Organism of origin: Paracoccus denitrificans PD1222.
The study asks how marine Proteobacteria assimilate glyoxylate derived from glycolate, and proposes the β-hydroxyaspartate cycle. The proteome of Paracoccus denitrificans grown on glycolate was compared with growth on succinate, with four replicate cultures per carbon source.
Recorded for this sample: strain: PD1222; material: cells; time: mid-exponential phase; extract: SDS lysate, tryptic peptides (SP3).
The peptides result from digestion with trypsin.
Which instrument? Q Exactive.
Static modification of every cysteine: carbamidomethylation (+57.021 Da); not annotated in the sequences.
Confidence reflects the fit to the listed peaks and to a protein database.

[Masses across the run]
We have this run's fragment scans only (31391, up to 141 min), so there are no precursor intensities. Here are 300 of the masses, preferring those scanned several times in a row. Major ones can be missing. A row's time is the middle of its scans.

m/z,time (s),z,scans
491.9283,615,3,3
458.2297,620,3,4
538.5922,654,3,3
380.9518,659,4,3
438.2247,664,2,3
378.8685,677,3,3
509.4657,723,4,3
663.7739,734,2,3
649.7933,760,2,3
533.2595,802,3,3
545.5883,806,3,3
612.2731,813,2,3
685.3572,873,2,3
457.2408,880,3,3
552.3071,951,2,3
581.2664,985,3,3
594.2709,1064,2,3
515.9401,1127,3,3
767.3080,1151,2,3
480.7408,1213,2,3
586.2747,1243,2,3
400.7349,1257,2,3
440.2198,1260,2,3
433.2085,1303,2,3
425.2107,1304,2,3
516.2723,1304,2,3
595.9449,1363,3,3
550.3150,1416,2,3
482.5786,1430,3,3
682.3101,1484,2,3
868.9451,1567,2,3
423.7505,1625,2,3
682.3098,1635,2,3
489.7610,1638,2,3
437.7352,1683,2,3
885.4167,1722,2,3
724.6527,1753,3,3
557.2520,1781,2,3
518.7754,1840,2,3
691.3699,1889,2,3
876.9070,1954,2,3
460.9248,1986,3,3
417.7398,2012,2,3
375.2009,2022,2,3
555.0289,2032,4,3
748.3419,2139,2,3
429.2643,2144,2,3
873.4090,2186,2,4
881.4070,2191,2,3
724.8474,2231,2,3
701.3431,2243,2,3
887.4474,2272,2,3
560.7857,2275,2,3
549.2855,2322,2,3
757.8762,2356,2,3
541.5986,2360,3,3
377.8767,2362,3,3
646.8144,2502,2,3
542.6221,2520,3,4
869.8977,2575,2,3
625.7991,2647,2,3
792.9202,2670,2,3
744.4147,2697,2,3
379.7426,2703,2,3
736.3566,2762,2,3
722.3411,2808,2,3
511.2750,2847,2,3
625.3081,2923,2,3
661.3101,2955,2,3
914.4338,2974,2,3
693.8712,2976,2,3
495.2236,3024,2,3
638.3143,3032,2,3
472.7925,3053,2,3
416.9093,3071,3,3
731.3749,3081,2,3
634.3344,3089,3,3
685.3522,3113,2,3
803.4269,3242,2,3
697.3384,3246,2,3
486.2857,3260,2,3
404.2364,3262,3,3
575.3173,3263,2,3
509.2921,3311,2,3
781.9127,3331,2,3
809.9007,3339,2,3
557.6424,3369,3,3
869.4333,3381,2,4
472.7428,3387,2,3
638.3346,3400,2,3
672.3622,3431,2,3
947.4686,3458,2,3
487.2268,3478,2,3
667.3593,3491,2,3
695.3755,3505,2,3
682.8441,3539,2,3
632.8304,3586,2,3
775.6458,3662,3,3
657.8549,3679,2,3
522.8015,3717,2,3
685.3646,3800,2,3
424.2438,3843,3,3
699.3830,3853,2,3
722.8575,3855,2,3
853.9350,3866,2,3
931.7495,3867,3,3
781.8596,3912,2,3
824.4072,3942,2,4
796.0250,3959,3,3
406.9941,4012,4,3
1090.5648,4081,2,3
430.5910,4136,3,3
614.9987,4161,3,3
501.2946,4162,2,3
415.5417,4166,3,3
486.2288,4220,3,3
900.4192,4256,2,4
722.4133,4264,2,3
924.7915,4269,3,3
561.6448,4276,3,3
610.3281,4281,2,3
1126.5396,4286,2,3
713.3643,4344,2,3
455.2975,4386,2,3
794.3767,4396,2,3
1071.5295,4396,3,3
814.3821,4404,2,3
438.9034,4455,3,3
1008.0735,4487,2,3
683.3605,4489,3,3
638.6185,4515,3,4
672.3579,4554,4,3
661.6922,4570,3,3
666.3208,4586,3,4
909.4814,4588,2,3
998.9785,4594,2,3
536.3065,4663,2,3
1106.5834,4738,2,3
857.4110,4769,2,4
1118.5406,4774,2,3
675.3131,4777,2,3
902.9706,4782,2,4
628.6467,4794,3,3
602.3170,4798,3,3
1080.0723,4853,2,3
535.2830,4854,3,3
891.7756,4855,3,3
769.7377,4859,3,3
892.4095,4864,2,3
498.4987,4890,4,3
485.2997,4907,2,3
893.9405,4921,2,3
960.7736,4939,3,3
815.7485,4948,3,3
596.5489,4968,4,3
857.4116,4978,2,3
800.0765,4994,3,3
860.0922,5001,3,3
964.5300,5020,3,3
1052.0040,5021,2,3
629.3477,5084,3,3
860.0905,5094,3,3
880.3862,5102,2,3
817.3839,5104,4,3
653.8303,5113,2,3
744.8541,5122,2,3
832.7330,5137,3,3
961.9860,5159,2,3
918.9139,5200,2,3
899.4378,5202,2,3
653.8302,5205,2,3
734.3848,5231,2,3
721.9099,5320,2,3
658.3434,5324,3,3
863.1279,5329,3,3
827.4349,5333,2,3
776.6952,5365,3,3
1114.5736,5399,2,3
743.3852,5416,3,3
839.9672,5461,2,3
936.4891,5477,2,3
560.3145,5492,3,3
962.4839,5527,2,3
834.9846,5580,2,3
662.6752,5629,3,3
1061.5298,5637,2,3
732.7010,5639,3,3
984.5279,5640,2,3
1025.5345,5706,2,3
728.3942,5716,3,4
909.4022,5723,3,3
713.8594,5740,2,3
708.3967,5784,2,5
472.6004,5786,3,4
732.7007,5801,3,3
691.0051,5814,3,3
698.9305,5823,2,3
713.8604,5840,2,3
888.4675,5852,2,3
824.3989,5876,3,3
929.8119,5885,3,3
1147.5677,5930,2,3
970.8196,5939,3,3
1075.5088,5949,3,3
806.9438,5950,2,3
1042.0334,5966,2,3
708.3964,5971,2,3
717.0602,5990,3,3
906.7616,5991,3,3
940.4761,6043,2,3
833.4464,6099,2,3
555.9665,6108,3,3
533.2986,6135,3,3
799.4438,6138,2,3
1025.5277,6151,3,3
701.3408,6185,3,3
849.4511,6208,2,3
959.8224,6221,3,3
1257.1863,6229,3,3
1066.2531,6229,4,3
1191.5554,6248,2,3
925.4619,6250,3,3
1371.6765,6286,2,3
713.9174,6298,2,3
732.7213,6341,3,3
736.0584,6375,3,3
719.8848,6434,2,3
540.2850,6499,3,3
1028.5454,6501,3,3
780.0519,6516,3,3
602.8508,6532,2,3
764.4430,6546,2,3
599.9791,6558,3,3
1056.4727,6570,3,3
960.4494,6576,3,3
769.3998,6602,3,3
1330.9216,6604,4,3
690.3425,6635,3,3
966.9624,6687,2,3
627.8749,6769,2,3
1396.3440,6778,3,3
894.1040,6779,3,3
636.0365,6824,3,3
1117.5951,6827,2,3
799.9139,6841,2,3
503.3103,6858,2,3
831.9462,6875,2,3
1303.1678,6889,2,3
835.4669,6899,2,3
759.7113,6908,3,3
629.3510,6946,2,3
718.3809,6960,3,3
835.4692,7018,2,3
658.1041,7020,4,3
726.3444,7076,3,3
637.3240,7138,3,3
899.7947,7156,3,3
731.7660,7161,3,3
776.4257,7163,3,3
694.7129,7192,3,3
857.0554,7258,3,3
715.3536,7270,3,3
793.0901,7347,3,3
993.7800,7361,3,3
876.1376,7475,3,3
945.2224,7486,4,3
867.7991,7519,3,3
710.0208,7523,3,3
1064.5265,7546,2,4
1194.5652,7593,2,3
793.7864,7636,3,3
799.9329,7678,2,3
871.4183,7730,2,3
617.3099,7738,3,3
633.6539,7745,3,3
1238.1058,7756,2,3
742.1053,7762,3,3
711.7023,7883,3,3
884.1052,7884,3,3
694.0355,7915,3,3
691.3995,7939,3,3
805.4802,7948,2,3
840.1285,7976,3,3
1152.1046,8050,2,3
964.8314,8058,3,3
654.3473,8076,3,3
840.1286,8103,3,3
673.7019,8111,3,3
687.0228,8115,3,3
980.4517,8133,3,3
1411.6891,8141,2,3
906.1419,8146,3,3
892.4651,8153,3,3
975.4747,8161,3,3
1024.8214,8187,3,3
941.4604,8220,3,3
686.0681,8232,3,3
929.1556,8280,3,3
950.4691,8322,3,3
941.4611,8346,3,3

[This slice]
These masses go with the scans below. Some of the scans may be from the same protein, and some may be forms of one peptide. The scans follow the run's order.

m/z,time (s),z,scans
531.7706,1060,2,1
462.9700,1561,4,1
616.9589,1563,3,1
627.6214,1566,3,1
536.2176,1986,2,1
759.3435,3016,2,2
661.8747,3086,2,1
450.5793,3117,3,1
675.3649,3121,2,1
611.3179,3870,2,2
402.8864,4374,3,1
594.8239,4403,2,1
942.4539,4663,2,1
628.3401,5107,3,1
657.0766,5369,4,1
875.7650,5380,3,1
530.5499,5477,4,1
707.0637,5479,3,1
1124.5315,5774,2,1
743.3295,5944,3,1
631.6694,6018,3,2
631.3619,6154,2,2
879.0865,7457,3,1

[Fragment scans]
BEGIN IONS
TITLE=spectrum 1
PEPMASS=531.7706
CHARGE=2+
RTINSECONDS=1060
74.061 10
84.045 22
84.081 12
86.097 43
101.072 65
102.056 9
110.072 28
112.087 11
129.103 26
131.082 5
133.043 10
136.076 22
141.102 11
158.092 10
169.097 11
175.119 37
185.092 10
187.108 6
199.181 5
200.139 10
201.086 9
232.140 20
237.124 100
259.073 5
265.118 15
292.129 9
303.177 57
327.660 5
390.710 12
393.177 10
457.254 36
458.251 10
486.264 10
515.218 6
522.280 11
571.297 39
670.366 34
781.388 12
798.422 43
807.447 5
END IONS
Proposed sequence: TYQVNPANR (very strong)
Ions assigned: {"175.119": "y_1", "457.254": "y_4", "571.297": "y_5", "670.366": "y_6", "798.422": "y_7", "265.118": "b_2", "393.177": "b_3", "158.092": "y_1-17", "781.388": "y_7-17", "74.061": "a_1", "237.124": "a_2", "141.102": "int. PA-28", "169.097": "int. PA", "292.129": "int. YQ", "84.045": "imm(Q-17)", "101.072": "imm(Q)", "112.087": "imm(R-17)", "136.076": "imm(Y)"}

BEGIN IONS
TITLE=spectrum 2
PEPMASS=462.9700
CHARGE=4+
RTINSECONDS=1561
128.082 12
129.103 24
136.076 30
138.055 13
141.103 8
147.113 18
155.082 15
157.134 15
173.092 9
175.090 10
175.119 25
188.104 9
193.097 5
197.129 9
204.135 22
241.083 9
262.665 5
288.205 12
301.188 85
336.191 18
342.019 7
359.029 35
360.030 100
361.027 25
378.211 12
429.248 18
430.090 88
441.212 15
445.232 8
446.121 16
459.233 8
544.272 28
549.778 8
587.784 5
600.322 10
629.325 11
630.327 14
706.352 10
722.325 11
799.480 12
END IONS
Proposed sequence: KKDPMPGYQEMDGAPGK (very strong)
Ions assigned: {"147.113": "y_1", "204.135": "y_2", "301.188": "y_3", "429.248": "y_5", "544.272": "y_6", "129.103": "b_2(2+)", "600.322": "b_5", "459.233": "b_8(2+)", "587.784": "b_10(2+)", "136.076": "imm(Y)"}

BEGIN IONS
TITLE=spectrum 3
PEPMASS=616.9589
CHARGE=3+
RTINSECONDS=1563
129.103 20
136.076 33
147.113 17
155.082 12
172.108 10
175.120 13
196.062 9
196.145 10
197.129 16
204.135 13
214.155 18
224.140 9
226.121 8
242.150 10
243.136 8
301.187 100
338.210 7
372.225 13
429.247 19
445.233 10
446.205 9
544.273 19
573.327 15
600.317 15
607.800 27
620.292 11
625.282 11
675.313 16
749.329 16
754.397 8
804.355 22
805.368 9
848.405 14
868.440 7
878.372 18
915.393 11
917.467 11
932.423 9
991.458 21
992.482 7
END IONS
Same neutral mass as scan 2, in a different charge state and at about the same time. Shared peaks include scan 2's b_2(2+), b_5, y_1, y_2, y_3, y_5 and y_6.
Proposed sequence: KKDPMPGYQEMDGAPGK (very strong)
Ions assigned: {"147.113": "y_1", "204.135": "y_2", "301.187": "y_3", "429.247": "y_5", "544.273": "y_6", "675.313": "y_7", "804.355": "y_8", "932.423": "y_9", "625.282": "y_12(2+)", "129.103": "b_2(2+)", "372.225": "b_3", "600.317": "b_5", "754.397": "b_7", "917.467": "b_8", "915.393": "y_9-17", "155.082": "int. PG", "226.121": "int. GAP", "446.205": "int. PGYQ", "136.076": "imm(Y)"}

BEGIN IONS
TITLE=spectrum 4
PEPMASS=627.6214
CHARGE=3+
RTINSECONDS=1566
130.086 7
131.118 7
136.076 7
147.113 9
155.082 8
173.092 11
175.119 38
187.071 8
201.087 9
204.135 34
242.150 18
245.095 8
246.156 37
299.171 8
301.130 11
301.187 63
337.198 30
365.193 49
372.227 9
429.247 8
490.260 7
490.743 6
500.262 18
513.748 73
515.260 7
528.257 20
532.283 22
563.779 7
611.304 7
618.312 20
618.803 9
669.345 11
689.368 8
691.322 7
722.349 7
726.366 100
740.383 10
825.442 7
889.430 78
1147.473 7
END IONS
Against scan 3, the neutral mass is about 31.99 Da heavier. Recurring here: scan 3's b_3, y_1, y_2, y_3 and y_5.
Proposed sequence: KKDPM(+15.99)PGYQEM(+15.99)DGAPGK (strong)
Ions assigned: {"147.113": "y_1", "204.135": "y_2", "301.187": "y_3", "429.247": "y_5", "372.227": "b_3", "130.086": "y_1-17", "136.076": "imm(Y)"}

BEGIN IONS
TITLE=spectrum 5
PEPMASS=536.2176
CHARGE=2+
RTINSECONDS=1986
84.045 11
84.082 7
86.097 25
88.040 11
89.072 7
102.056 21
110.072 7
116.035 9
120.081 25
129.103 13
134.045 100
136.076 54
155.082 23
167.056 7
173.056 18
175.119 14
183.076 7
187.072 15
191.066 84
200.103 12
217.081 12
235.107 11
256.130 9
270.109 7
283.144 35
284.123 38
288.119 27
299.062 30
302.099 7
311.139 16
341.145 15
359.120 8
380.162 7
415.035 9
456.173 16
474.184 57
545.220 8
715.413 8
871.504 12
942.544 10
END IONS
Proposed sequence: YFSEAPGEGD (very strong)
Ions assigned: {"134.045": "y_1", "191.066": "y_2", "474.184": "y_5", "545.220": "y_6", "311.139": "b_2", "116.035": "y_1-18", "173.056": "y_2-18", "302.099": "y_3-18", "359.120": "y_4-18", "456.173": "y_5-18", "380.162": "b_3-18", "283.144": "a_2", "155.082": "int. PG", "187.072": "int. GE", "217.081": "int. SE", "235.107": "int. FS", "270.109": "int. SEA-18", "284.123": "int. PGE", "288.119": "int. SEA", "341.145": "int. PGEG", "84.045": "imm(E-18)", "88.040": "imm(D)", "102.056": "imm(E)", "120.081": "imm(F)", "136.076": "imm(Y)"}

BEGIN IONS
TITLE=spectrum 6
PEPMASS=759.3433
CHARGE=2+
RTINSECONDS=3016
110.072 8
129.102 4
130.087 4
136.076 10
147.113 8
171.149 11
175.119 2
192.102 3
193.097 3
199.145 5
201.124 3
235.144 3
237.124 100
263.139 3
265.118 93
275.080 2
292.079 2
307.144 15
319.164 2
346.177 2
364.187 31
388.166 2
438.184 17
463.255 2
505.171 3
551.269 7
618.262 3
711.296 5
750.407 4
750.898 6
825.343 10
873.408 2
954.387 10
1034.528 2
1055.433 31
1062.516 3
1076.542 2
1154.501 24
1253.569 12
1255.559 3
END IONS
Proposed sequence: TYVVTENCIMCK (very strong)
Ions assigned: {"147.113": "y_1", "307.144": "y_2", "438.184": "y_3", "551.269": "y_4", "711.296": "y_5", "825.343": "y_6", "954.387": "y_7", "1055.433": "y_8", "1154.501": "y_9", "1253.569": "y_10", "265.118": "b_2", "364.187": "b_3", "463.255": "b_4", "129.102": "y_1-18", "130.087": "y_1-17", "346.177": "b_3-18", "237.124": "a_2", "171.149": "int. VV-28", "199.145": "int. VV", "201.124": "int. VT", "235.144": "int. YV-28", "263.139": "int. YV", "275.080": "int. NC", "292.079": "int. MC", "388.166": "int. NCI", "505.171": "int. TENC", "136.076": "imm(Y)"}

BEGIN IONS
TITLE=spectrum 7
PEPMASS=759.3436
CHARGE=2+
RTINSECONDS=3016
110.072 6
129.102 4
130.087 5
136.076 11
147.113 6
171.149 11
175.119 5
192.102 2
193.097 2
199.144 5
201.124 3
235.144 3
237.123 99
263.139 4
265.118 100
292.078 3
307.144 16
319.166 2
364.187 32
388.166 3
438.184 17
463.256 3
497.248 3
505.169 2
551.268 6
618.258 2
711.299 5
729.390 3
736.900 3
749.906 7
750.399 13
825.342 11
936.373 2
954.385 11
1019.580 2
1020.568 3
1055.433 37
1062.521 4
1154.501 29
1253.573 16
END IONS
Same precursor as scan 6 and at about the same time. The peaks in common include scan 6's y_3, y_4, y_5, y_6, y_7, y_8, y_9 and y_10.
Proposed sequence: TYVVTENCIMCK (very strong)
Ions assigned: {"147.113": "y_1", "307.144": "y_2", "438.184": "y_3", "551.268": "y_4", "711.299": "y_5", "825.342": "y_6", "954.385": "y_7", "1055.433": "y_8", "1154.501": "y_9", "1253.573": "y_10", "265.118": "b_2", "364.187": "b_3", "463.256": "b_4", "129.102": "y_1-18", "130.087": "y_1-17", "936.373": "y_7-18", "237.123": "a_2", "171.149": "int. VV-28", "199.144": "int. VV", "201.124": "int. VT", "235.144": "int. YV-28", "263.139": "int. YV", "292.078": "int. MC", "388.166": "int. NCI", "505.169": "int. TENC", "136.076": "imm(Y)"}

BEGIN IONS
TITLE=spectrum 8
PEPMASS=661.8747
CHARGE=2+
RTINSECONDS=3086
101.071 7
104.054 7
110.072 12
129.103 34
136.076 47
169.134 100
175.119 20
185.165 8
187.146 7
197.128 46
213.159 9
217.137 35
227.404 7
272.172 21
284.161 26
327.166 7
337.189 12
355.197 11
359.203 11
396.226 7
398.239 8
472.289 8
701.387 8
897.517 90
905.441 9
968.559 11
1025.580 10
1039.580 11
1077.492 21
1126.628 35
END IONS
Proposed sequence: PVSAAPVVAENLR (very strong)
Ions assigned: {"175.119": "y_1", "701.387": "y_6", "897.517": "y_8", "968.559": "y_9", "1039.580": "y_10", "1126.628": "y_11", "197.128": "b_2", "284.161": "b_3", "355.197": "b_4", "337.189": "b_4-18", "169.134": "a_2", "327.166": "int. SAAP"}

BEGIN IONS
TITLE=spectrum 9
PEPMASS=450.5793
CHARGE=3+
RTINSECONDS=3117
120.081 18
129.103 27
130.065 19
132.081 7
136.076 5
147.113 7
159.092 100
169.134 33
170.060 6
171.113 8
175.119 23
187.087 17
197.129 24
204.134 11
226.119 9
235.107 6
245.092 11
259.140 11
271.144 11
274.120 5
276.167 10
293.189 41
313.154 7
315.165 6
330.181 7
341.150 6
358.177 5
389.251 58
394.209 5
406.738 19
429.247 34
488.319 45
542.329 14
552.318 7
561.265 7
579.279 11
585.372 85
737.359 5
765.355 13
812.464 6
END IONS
Proposed sequence: KYAESWPVITR (very strong)
Ions assigned: {"175.119": "y_1", "276.167": "y_2", "389.251": "y_3", "488.319": "y_4", "585.372": "y_5", "293.189": "y_5(2+)", "579.279": "b_5", "765.355": "b_6", "259.140": "y_2-17", "561.265": "b_5-18", "737.359": "a_6", "169.134": "int. PV-28", "197.129": "int. PV", "235.107": "int. YA", "274.120": "int. SW", "136.076": "imm(Y)", "159.092": "imm(W)"}

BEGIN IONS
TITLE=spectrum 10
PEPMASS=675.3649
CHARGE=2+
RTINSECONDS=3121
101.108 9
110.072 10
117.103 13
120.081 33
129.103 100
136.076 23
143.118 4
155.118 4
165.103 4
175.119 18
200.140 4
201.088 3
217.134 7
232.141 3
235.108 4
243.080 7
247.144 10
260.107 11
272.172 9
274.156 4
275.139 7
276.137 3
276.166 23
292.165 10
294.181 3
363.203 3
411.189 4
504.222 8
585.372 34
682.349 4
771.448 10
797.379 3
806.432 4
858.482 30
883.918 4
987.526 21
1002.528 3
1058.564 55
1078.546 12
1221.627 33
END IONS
Same neutral mass as scan 9, in a different charge state and at about the same time. Shared peaks include scan 9's y_1, y_2 and y_5.
Proposed sequence: KYAESWPVITR (very strong)
Ions assigned: {"175.119": "y_1", "276.166": "y_2", "585.372": "y_5", "771.448": "y_6", "858.482": "y_7", "987.526": "y_8", "1058.564": "y_9", "1221.627": "y_10", "292.165": "b_2", "363.203": "b_3", "274.156": "b_2-18", "275.139": "b_2-17", "101.108": "a_1", "201.088": "int. AE", "235.108": "int. YA", "136.076": "imm(Y)"}

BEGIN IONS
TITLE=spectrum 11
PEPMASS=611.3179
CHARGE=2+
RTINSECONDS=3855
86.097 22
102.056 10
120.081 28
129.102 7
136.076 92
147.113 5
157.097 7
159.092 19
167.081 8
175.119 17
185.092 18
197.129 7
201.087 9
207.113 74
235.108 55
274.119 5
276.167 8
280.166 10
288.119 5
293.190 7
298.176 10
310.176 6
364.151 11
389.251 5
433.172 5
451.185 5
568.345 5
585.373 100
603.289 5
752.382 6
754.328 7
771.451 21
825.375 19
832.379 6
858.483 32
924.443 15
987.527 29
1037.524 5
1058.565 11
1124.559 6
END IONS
Compared with scan 10, the neutral mass is about 128.09 Da lighter. Recurring here: that scan's y_1, y_2, y_5, y_6, y_7, y_8 and y_9. Moved by the same mass: scan 10's b_3 to 235.108 (b_2 here).
Proposed sequence: YAESWPVITR (very strong)
Ions assigned: {"175.119": "y_1", "276.167": "y_2", "389.251": "y_3", "585.373": "y_5", "293.190": "y_5(2+)", "771.451": "y_6", "858.483": "y_7", "987.527": "y_8", "1058.565": "y_9", "235.108": "b_2", "364.151": "b_3", "451.185": "b_4", "568.345": "y_5-17", "433.172": "b_4-18", "207.113": "a_2", "197.129": "int. PV", "201.087": "int. AE", "274.119": "int. SW", "288.119": "int. AES", "86.097": "imm(L/I)", "102.056": "imm(E)", "136.076": "imm(Y)", "159.092": "imm(W)"}

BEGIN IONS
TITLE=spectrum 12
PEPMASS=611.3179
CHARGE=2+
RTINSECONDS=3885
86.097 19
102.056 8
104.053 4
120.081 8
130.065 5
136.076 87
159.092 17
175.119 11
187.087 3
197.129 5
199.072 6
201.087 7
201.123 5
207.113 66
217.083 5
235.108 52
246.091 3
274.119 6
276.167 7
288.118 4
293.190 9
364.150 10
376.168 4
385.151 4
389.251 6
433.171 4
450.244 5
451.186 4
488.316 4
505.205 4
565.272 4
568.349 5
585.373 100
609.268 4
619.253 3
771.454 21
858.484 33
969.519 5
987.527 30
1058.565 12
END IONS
Same precursor as scan 11. The peaks in common include that scan's y_2, y_3, y_5, y_5(2+), y_6, y_7, y_8 and y_9.
Proposed sequence: YAESWPVITR (very strong)
Ions assigned: {"175.119": "y_1", "276.167": "y_2", "389.251": "y_3", "488.316": "y_4", "585.373": "y_5", "293.190": "y_5(2+)", "771.454": "y_6", "858.484": "y_7", "987.527": "y_8", "1058.565": "y_9", "235.108": "b_2", "364.150": "b_3", "451.186": "b_4", "568.349": "y_5-17", "969.519": "y_8-18", "433.171": "b_4-18", "619.253": "b_5-18", "207.113": "a_2", "197.129": "int. PV", "199.072": "int. ES-18", "201.087": "int. AE", "217.083": "int. ES", "274.119": "int. SW", "288.118": "int. AES", "86.097": "imm(L/I)", "102.056": "imm(E)", "136.076": "imm(Y)", "159.092": "imm(W)"}

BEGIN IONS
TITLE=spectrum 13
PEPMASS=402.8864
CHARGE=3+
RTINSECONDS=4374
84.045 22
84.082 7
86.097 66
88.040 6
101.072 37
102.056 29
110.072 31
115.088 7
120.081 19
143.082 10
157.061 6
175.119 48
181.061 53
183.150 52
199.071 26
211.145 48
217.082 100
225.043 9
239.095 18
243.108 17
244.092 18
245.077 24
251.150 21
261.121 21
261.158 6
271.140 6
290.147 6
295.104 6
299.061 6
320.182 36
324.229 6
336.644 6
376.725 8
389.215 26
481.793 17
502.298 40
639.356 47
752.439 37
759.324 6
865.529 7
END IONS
Proposed sequence: DEPLLHLVDR (very strong)
Ions assigned: {"175.119": "y_1", "290.147": "y_2", "389.215": "y_3", "502.298": "y_4", "639.356": "y_5", "320.182": "y_5(2+)", "752.439": "y_6", "376.725": "y_6(2+)", "865.529": "y_7", "481.793": "y_8(2+)", "245.077": "b_2", "88.040": "a_1", "217.082": "a_2", "183.150": "int. PL-28", "211.145": "int. PL", "251.150": "int. LH", "324.229": "int. PLL", "84.045": "imm(E-18)", "86.097": "imm(L/I)", "102.056": "imm(E)", "110.072": "imm(H)"}

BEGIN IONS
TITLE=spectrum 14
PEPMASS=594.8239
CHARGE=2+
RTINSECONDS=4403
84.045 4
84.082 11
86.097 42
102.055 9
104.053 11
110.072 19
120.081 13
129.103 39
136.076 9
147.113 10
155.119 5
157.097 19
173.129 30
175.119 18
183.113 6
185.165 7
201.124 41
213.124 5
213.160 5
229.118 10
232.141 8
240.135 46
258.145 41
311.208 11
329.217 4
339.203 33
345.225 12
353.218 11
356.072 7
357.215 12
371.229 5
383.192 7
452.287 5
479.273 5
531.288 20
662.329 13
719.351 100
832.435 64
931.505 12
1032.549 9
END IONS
Proposed sequence: GVTVLGMGELGR (very strong)
Ions assigned: {"175.119": "y_1", "232.141": "y_2", "345.225": "y_3", "531.288": "y_5", "662.329": "y_6", "719.351": "y_7", "832.435": "y_8", "931.505": "y_9", "1032.549": "y_10", "157.097": "b_2", "258.145": "b_3", "357.215": "b_4", "240.135": "b_3-18", "339.203": "b_4-18", "452.287": "b_5-18", "129.103": "a_2", "329.217": "a_4", "173.129": "int. VT-28", "183.113": "int. VT-18", "185.165": "int. VL-28", "201.124": "int. VT", "213.160": "int. VL", "371.229": "int. TVLG", "84.045": "imm(E-18)", "86.097": "imm(L/I)", "102.055": "imm(E)", "104.053": "imm(M)"}

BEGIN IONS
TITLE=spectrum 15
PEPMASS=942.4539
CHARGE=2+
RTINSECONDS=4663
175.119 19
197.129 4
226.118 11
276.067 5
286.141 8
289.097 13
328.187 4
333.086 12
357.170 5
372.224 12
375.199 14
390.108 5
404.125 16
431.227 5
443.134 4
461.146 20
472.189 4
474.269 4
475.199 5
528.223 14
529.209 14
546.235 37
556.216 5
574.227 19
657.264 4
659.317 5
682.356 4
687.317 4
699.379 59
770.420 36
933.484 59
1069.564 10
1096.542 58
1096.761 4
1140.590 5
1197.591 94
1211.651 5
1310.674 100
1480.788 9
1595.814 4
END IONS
Proposed sequence: AGCDGILTYYAPQVAER (very strong)
Ions assigned: {"175.119": "y_1", "375.199": "y_3", "474.269": "y_4", "699.379": "y_6", "770.420": "y_7", "933.484": "y_8", "1096.542": "y_9", "1197.591": "y_10", "1310.674": "y_11", "1480.788": "y_13", "1595.814": "y_14", "289.097": "b_3", "404.125": "b_4", "461.146": "b_5", "574.227": "b_6", "687.317": "b_7", "682.356": "y_6-17", "443.134": "b_5-18", "556.216": "b_6-18", "546.235": "a_6", "659.317": "a_7", "226.118": "int. PQ", "276.067": "int. CD", "286.141": "int. DGI", "333.086": "int. GCD", "390.108": "int. GCDG"}

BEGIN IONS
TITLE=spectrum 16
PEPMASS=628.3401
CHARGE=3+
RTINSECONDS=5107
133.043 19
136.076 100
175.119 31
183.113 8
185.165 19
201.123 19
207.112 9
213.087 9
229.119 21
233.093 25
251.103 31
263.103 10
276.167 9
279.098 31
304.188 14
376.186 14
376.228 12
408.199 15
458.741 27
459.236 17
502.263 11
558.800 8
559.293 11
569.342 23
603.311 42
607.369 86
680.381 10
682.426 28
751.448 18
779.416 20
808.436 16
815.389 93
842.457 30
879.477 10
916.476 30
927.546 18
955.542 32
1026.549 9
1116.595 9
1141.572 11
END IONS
Proposed sequence: RAEVLICLLPDTPETR (very strong)
Ions assigned: {"175.119": "y_1", "276.167": "y_2", "502.263": "y_4", "603.311": "y_5", "815.389": "y_7", "408.199": "y_7(2+)", "569.342": "b_5", "682.426": "b_6", "842.457": "b_7", "955.542": "b_8", "927.546": "a_8", "133.043": "imm(C(cam))"}

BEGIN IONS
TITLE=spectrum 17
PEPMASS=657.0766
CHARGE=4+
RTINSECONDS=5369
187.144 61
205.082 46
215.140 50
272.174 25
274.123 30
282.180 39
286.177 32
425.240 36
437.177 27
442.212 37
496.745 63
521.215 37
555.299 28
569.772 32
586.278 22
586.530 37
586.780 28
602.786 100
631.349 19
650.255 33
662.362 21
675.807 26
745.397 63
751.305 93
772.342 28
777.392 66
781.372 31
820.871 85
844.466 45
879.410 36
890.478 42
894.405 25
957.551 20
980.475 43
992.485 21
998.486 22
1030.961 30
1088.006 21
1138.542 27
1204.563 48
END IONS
Proposed sequence: LGIPAICIFPHSDPDLKTEGCER (very strong)
Ions assigned: {"521.215": "y_4", "650.255": "y_5", "751.305": "y_6", "992.485": "y_8", "496.745": "y_8(2+)", "1204.563": "y_10", "602.786": "y_10(2+)", "772.342": "y_13(2+)", "820.871": "y_14(2+)", "894.405": "y_15(2+)", "1030.961": "y_17(2+)", "781.372": "y_20(3+)", "586.278": "y_20(4+)", "274.123": "int. IC", "282.180": "int. IPA", "437.177": "int. PHSD", "442.212": "int. PAIC", "555.299": "int. PAICI", "586.530": "y_20(4+) M+1", "586.780": "y_20(4+) M+2"}

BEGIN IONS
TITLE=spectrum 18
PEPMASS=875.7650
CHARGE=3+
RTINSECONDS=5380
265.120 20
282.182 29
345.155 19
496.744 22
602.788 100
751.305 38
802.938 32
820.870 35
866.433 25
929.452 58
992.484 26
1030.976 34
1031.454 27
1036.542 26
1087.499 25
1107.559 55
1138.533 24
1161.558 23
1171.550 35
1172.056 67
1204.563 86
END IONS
The same neutral mass as scan 17, in a different charge state and at about the same time. Shared peaks include that scan's y_6, y_8, y_8(2+), y_10, y_10(2+) and y_14(2+).
Proposed sequence: LGIPAICIFPHSDPDLKTEGCER (strong)
Ions assigned: {"751.305": "y_6", "992.484": "y_8", "496.744": "y_8(2+)", "1204.563": "y_10", "602.788": "y_10(2+)", "820.870": "y_14(2+)", "1087.499": "y_18(2+)", "1171.550": "y_20(2+)", "1161.558": "b_21(2+)", "282.182": "int. IPA", "1172.056": "y_20(2+) M+1"}

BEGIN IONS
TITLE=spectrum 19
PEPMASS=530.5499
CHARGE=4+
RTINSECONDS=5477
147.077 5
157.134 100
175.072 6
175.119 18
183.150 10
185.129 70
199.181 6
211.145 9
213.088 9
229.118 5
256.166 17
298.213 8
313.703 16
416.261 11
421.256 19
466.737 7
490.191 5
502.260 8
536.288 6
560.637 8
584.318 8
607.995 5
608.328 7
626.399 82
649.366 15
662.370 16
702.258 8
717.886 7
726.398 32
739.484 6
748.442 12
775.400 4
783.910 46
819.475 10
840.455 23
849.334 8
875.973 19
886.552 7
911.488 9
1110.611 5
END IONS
Proposed sequence: ALLAALDQGRPGHAVLDVFR (very strong)
Ions assigned: {"175.119": "y_1", "421.256": "y_3", "536.288": "y_4", "649.366": "y_5", "748.442": "y_6", "819.475": "y_7", "1110.611": "y_10", "662.370": "y_12(2+)", "726.398": "y_13(2+)", "783.910": "y_14(2+)", "840.455": "y_15(2+)", "560.637": "y_15(3+)", "875.973": "y_16(2+)", "584.318": "y_16(3+)", "911.488": "y_17(2+)", "607.995": "y_17(3+)", "185.129": "b_2", "298.213": "b_3", "717.886": "y_13-17(2+)", "775.400": "y_14-17(2+)", "157.134": "a_2", "229.118": "int. LD", "256.166": "int. LAA", "608.328": "y_17(3+) M+1"}

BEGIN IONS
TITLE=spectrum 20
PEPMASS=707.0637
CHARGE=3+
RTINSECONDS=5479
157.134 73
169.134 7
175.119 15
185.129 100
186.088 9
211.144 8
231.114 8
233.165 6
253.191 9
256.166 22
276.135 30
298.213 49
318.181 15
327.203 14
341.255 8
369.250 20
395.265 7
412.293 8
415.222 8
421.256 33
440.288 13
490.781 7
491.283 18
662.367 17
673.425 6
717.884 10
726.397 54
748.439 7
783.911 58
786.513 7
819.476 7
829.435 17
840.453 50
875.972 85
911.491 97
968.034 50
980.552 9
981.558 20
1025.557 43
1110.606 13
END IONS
The same neutral mass as scan 19, in a different charge state and at about the same time. Shared peaks include scan 19's y_7, y_10, y_12(2+), y_13(2+), y_14(2+), y_15(2+), y_16(2+) and y_17(2+).
Proposed sequence: ALLAALDQGRPGHAVLDVFR (very strong)
Ions assigned: {"175.119": "y_1", "421.256": "y_3", "748.439": "y_6", "819.476": "y_7", "1110.606": "y_10", "662.367": "y_12(2+)", "726.397": "y_13(2+)", "783.911": "y_14(2+)", "840.453": "y_15(2+)", "875.972": "y_16(2+)", "911.491": "y_17(2+)", "968.034": "y_18(2+)", "185.129": "b_2", "298.213": "b_3", "369.250": "b_4", "440.288": "b_5", "717.884": "y_13-17(2+)", "157.134": "a_2", "341.255": "a_4", "412.293": "a_5", "186.088": "int. QG", "256.166": "int. LAA"}

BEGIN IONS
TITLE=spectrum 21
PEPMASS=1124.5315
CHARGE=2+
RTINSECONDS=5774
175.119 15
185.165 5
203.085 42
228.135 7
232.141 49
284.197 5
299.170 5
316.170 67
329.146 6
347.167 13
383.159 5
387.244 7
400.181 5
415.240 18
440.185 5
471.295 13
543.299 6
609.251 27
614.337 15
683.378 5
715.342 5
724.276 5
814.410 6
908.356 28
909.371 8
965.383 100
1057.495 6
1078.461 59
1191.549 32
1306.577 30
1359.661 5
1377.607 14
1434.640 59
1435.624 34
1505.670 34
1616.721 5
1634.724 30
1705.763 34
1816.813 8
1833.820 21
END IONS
Proposed sequence: MALVQAEAGADILGPSDMMDGR (strong)
Ions assigned: {"175.119": "y_1", "232.141": "y_2", "347.167": "y_3", "609.251": "y_5", "724.276": "y_6", "908.356": "y_8", "965.383": "y_9", "1078.461": "y_10", "1191.549": "y_11", "1306.577": "y_12", "1377.607": "y_13", "1434.640": "y_14", "1505.670": "y_15", "1634.724": "y_16", "1705.763": "y_17", "1833.820": "y_18", "203.085": "b_2", "316.170": "b_3", "415.240": "b_4", "543.299": "b_5", "614.337": "b_6", "814.410": "b_8", "1057.495": "b_11", "1616.721": "y_16-18", "1816.813": "y_18-17", "387.244": "a_4", "228.135": "int. VQ", "284.197": "int. ALV", "299.170": "int. VQA", "329.146": "int. QAE", "400.181": "int. QAEA"}

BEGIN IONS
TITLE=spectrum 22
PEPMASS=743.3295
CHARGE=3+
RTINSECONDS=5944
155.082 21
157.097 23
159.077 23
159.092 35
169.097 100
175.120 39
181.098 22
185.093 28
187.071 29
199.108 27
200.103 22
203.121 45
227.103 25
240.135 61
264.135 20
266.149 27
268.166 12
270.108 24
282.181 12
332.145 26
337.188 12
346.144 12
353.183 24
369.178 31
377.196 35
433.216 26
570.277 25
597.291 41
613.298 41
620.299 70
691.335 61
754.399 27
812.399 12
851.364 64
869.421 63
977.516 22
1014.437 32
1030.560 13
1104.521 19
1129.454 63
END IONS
Proposed sequence: MVDPGLAQGMVDYCAGWAMR (very strong)
Ions assigned: {"175.120": "y_1", "377.196": "y_3", "620.299": "y_5", "691.335": "y_6", "851.364": "y_7", "1014.437": "y_8", "1129.454": "y_9", "346.144": "b_3", "613.298": "b_6", "812.399": "b_8", "869.421": "b_9", "203.121": "a_2", "155.082": "int. PG", "200.103": "int. AQ", "268.166": "int. PGL", "270.108": "int. DPG", "369.178": "int. VDPG", "159.092": "imm(W)"}

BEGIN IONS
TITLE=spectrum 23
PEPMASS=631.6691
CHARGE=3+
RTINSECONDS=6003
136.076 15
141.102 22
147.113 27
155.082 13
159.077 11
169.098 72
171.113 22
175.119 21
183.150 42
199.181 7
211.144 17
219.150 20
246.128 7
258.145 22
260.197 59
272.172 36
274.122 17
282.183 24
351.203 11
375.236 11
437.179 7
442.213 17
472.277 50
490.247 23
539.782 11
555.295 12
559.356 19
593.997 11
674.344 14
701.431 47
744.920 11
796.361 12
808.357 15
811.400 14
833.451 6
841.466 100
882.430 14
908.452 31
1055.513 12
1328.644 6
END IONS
Proposed sequence: LGIPAICIFPHSDPDLK (very strong)
Ions assigned: {"147.113": "y_1", "260.197": "y_2", "472.277": "y_4", "674.344": "y_6", "811.400": "y_7", "908.452": "y_8", "1055.513": "y_9", "1328.644": "y_11", "171.113": "b_2", "282.183": "int. IPA", "437.179": "int. PHSD", "442.213": "int. PAIC", "555.295": "int. PAICI"}

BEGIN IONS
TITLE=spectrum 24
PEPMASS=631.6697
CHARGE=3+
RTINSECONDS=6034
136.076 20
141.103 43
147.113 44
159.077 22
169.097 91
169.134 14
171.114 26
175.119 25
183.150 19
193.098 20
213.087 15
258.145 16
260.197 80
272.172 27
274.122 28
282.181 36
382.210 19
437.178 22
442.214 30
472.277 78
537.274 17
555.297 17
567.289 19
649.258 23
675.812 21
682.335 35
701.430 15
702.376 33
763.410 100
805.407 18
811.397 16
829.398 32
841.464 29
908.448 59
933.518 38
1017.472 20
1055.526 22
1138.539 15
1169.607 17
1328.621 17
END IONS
The same precursor as scan 23. Recurring here: scan 23's b_2, y_1, y_2, y_4, y_7, y_8 and y_9.
Proposed sequence: LGIPAICIFPHSDPDLK (very strong)
Ions assigned: {"147.113": "y_1", "260.197": "y_2", "472.277": "y_4", "811.397": "y_7", "908.448": "y_8", "1055.526": "y_9", "805.407": "y_14(2+)", "537.274": "y_14(3+)", "171.114": "b_2", "282.181": "int. IPA", "437.178": "int. PHSD", "442.214": "int. PAIC", "555.297": "int. PAICI", "649.258": "int. PHSDPD"}

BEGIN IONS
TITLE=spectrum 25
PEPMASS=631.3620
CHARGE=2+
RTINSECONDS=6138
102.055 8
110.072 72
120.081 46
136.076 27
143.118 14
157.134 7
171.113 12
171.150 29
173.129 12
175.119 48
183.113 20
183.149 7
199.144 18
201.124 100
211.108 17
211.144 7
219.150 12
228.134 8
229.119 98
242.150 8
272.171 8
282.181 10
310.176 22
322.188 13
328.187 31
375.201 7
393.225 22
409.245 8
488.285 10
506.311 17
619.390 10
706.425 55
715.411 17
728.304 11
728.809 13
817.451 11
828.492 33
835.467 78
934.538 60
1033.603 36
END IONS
Proposed sequence: EVVVESLLAFR (very strong)
Ions assigned: {"175.119": "y_1", "322.188": "y_2", "393.225": "y_3", "506.311": "y_4", "619.390": "y_5", "706.425": "y_6", "835.467": "y_7", "934.538": "y_8", "1033.603": "y_9", "229.119": "b_2", "328.187": "b_3", "817.451": "y_7-18", "211.108": "b_2-18", "310.176": "b_3-18", "409.245": "b_4-18", "102.055": "a_1", "201.124": "a_2", "171.150": "int. VV-28", "199.144": "int. VV", "120.081": "imm(F)"}

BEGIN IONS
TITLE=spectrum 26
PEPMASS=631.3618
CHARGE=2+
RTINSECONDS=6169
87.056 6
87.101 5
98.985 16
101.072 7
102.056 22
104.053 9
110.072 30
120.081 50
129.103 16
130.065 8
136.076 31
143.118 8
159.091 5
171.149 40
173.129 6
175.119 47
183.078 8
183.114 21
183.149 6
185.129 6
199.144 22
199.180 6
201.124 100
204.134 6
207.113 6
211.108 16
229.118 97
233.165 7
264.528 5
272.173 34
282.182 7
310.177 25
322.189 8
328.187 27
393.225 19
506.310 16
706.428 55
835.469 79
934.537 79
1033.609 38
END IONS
Same precursor as scan 25. Shared peaks include that scan's y_1, y_2, y_3, y_4, y_6, y_7, y_8 and y_9.
Proposed sequence: EVVVESLLAFR (very strong)
Ions assigned: {"175.119": "y_1", "322.189": "y_2", "393.225": "y_3", "506.310": "y_4", "706.428": "y_6", "835.469": "y_7", "934.537": "y_8", "1033.609": "y_9", "229.118": "b_2", "328.187": "b_3", "211.108": "b_2-18", "310.177": "b_3-18", "102.056": "a_1", "201.124": "a_2", "171.149": "int. VV-28", "185.129": "int. LA", "199.144": "int. VV", "120.081": "imm(F)"}

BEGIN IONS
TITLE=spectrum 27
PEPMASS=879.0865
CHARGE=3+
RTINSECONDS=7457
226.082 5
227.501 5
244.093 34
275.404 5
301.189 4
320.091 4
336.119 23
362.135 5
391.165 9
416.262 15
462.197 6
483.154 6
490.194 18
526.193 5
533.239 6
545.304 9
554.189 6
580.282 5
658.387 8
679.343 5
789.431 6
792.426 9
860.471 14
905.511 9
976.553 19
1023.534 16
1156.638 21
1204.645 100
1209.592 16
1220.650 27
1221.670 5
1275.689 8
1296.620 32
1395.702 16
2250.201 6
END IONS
Proposed sequence: DQFAAPTFAYQVSGEYAMIEGAIR (very strong)
Ions assigned: {"416.262": "y_4", "545.304": "y_5", "658.387": "y_6", "789.431": "y_7", "860.471": "y_8", "1023.534": "y_9", "1209.592": "y_11", "1296.620": "y_12", "1395.702": "y_13", "244.093": "b_2", "391.165": "b_3", "462.197": "b_4", "533.239": "b_5", "226.082": "b_2-18", "580.282": "int. PTFAY"}
Another precursor seems to contribute: YGDM(+15.99)APMAIIEFVER/2 at m/z 879.41, with b_3 336.119, b_4 483.154, b_5 554.189, y_5 679.343, y_6 792.426, y_7 905.511, y_8 976.553, y_10 1204.645

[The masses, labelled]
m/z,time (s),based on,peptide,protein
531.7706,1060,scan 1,TYQVNPANR,Delta-aminolevulinic acid dehydratase (A1B8N1)
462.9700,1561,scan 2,KKDPMPGYQEMDGAPGK,Ferredoxin (A1B329)
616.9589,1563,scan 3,KKDPMPGYQEMDGAPGK,Ferredoxin (A1B329)
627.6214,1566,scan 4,KKDPM(+15.99)PGYQEM(+15.99)DGAPGK,Ferredoxin (A1B329)
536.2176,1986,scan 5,YFSEAPGEGD,Ferredoxin (A1B329)
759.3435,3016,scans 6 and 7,TYVVTENCIMCK,Ferredoxin (A1B329)
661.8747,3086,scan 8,PVSAAPVVAENLR,"D-isomer specific 2-hydroxyacid dehydrogenase, NAD-binding protein (A1B9A9)"
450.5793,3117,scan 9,KYAESWPVITR,Ferredoxin (A1B329)
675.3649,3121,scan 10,KYAESWPVITR,Ferredoxin (A1B329)
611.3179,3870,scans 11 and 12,YAESWPVITR,Ferredoxin (A1B329)
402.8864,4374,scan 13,DEPLLHLVDR,"D-isomer specific 2-hydroxyacid dehydrogenase, NAD-binding protein (A1B9A9)"
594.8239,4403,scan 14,GVTVLGMGELGR,"D-isomer specific 2-hydroxyacid dehydrogenase, NAD-binding protein (A1B9A9)"
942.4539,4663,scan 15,AGCDGILTYYAPQVAER,Delta-aminolevulinic acid dehydratase (A1B8N1)
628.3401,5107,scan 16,RAEVLICLLPDTPETR,"D-isomer specific 2-hydroxyacid dehydrogenase, NAD-binding protein (A1B9A9)"
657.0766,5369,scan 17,LGIPAICIFPHSDPDLKTEGCER,Delta-aminolevulinic acid dehydratase (A1B8N1)
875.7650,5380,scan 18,LGIPAICIFPHSDPDLKTEGCER,Delta-aminolevulinic acid dehydratase (A1B8N1)
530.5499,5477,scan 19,ALLAALDQGRPGHAVLDVFR,"D-isomer specific 2-hydroxyacid dehydrogenase, NAD-binding protein (A1B9A9)"
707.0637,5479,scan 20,ALLAALDQGRPGHAVLDVFR,"D-isomer specific 2-hydroxyacid dehydrogenase, NAD-binding protein (A1B9A9)"
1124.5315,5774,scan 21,MALVQAEAGADILGPSDMMDGR,Delta-aminolevulinic acid dehydratase (A1B8N1)
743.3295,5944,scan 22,MVDPGLAQGMVDYCAGWAMR,"D-isomer specific 2-hydroxyacid dehydrogenase, NAD-binding protein (A1B9A9)"
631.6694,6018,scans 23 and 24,LGIPAICIFPHSDPDLK,Delta-aminolevulinic acid dehydratase (A1B8N1)
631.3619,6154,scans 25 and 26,EVVVESLLAFR,Delta-aminolevulinic acid dehydratase (A1B8N1)
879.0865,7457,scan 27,DQFAAPTFAYQVSGEYAMIEGAIR,Delta-aminolevulinic acid dehydratase (A1B8N1)

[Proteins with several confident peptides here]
- Scans 1, 15, 17, 18, 21, 23, 24, 25, 26 and 27: 7 peptides of Delta-aminolevulinic acid dehydratase (Pden_3809, A1B8N1). These scans cover residues 52-74, 133-154, 203-211, 246-269, 276-286 and 288-304 of its 306 residues.
- Scans 2, 3, 4, 5, 6, 7, 9, 10, 11 and 12: 5 peptides of Ferredoxin (Pden_1826, A1B329). These scans cover residues 2-13, 72-99 and 103-112 of its 112 residues.
- Scans 8, 13, 14, 16, 19, 20 and 22: 6 peptides of D-isomer specific 2-hydroxyacid dehydrogenase, NAD-binding protein (Pden_4037, A1B9A9). These scans cover residues 87-106, 133-144, 184-199, 229-248, 276-288 and 293-302 of its 306 residues.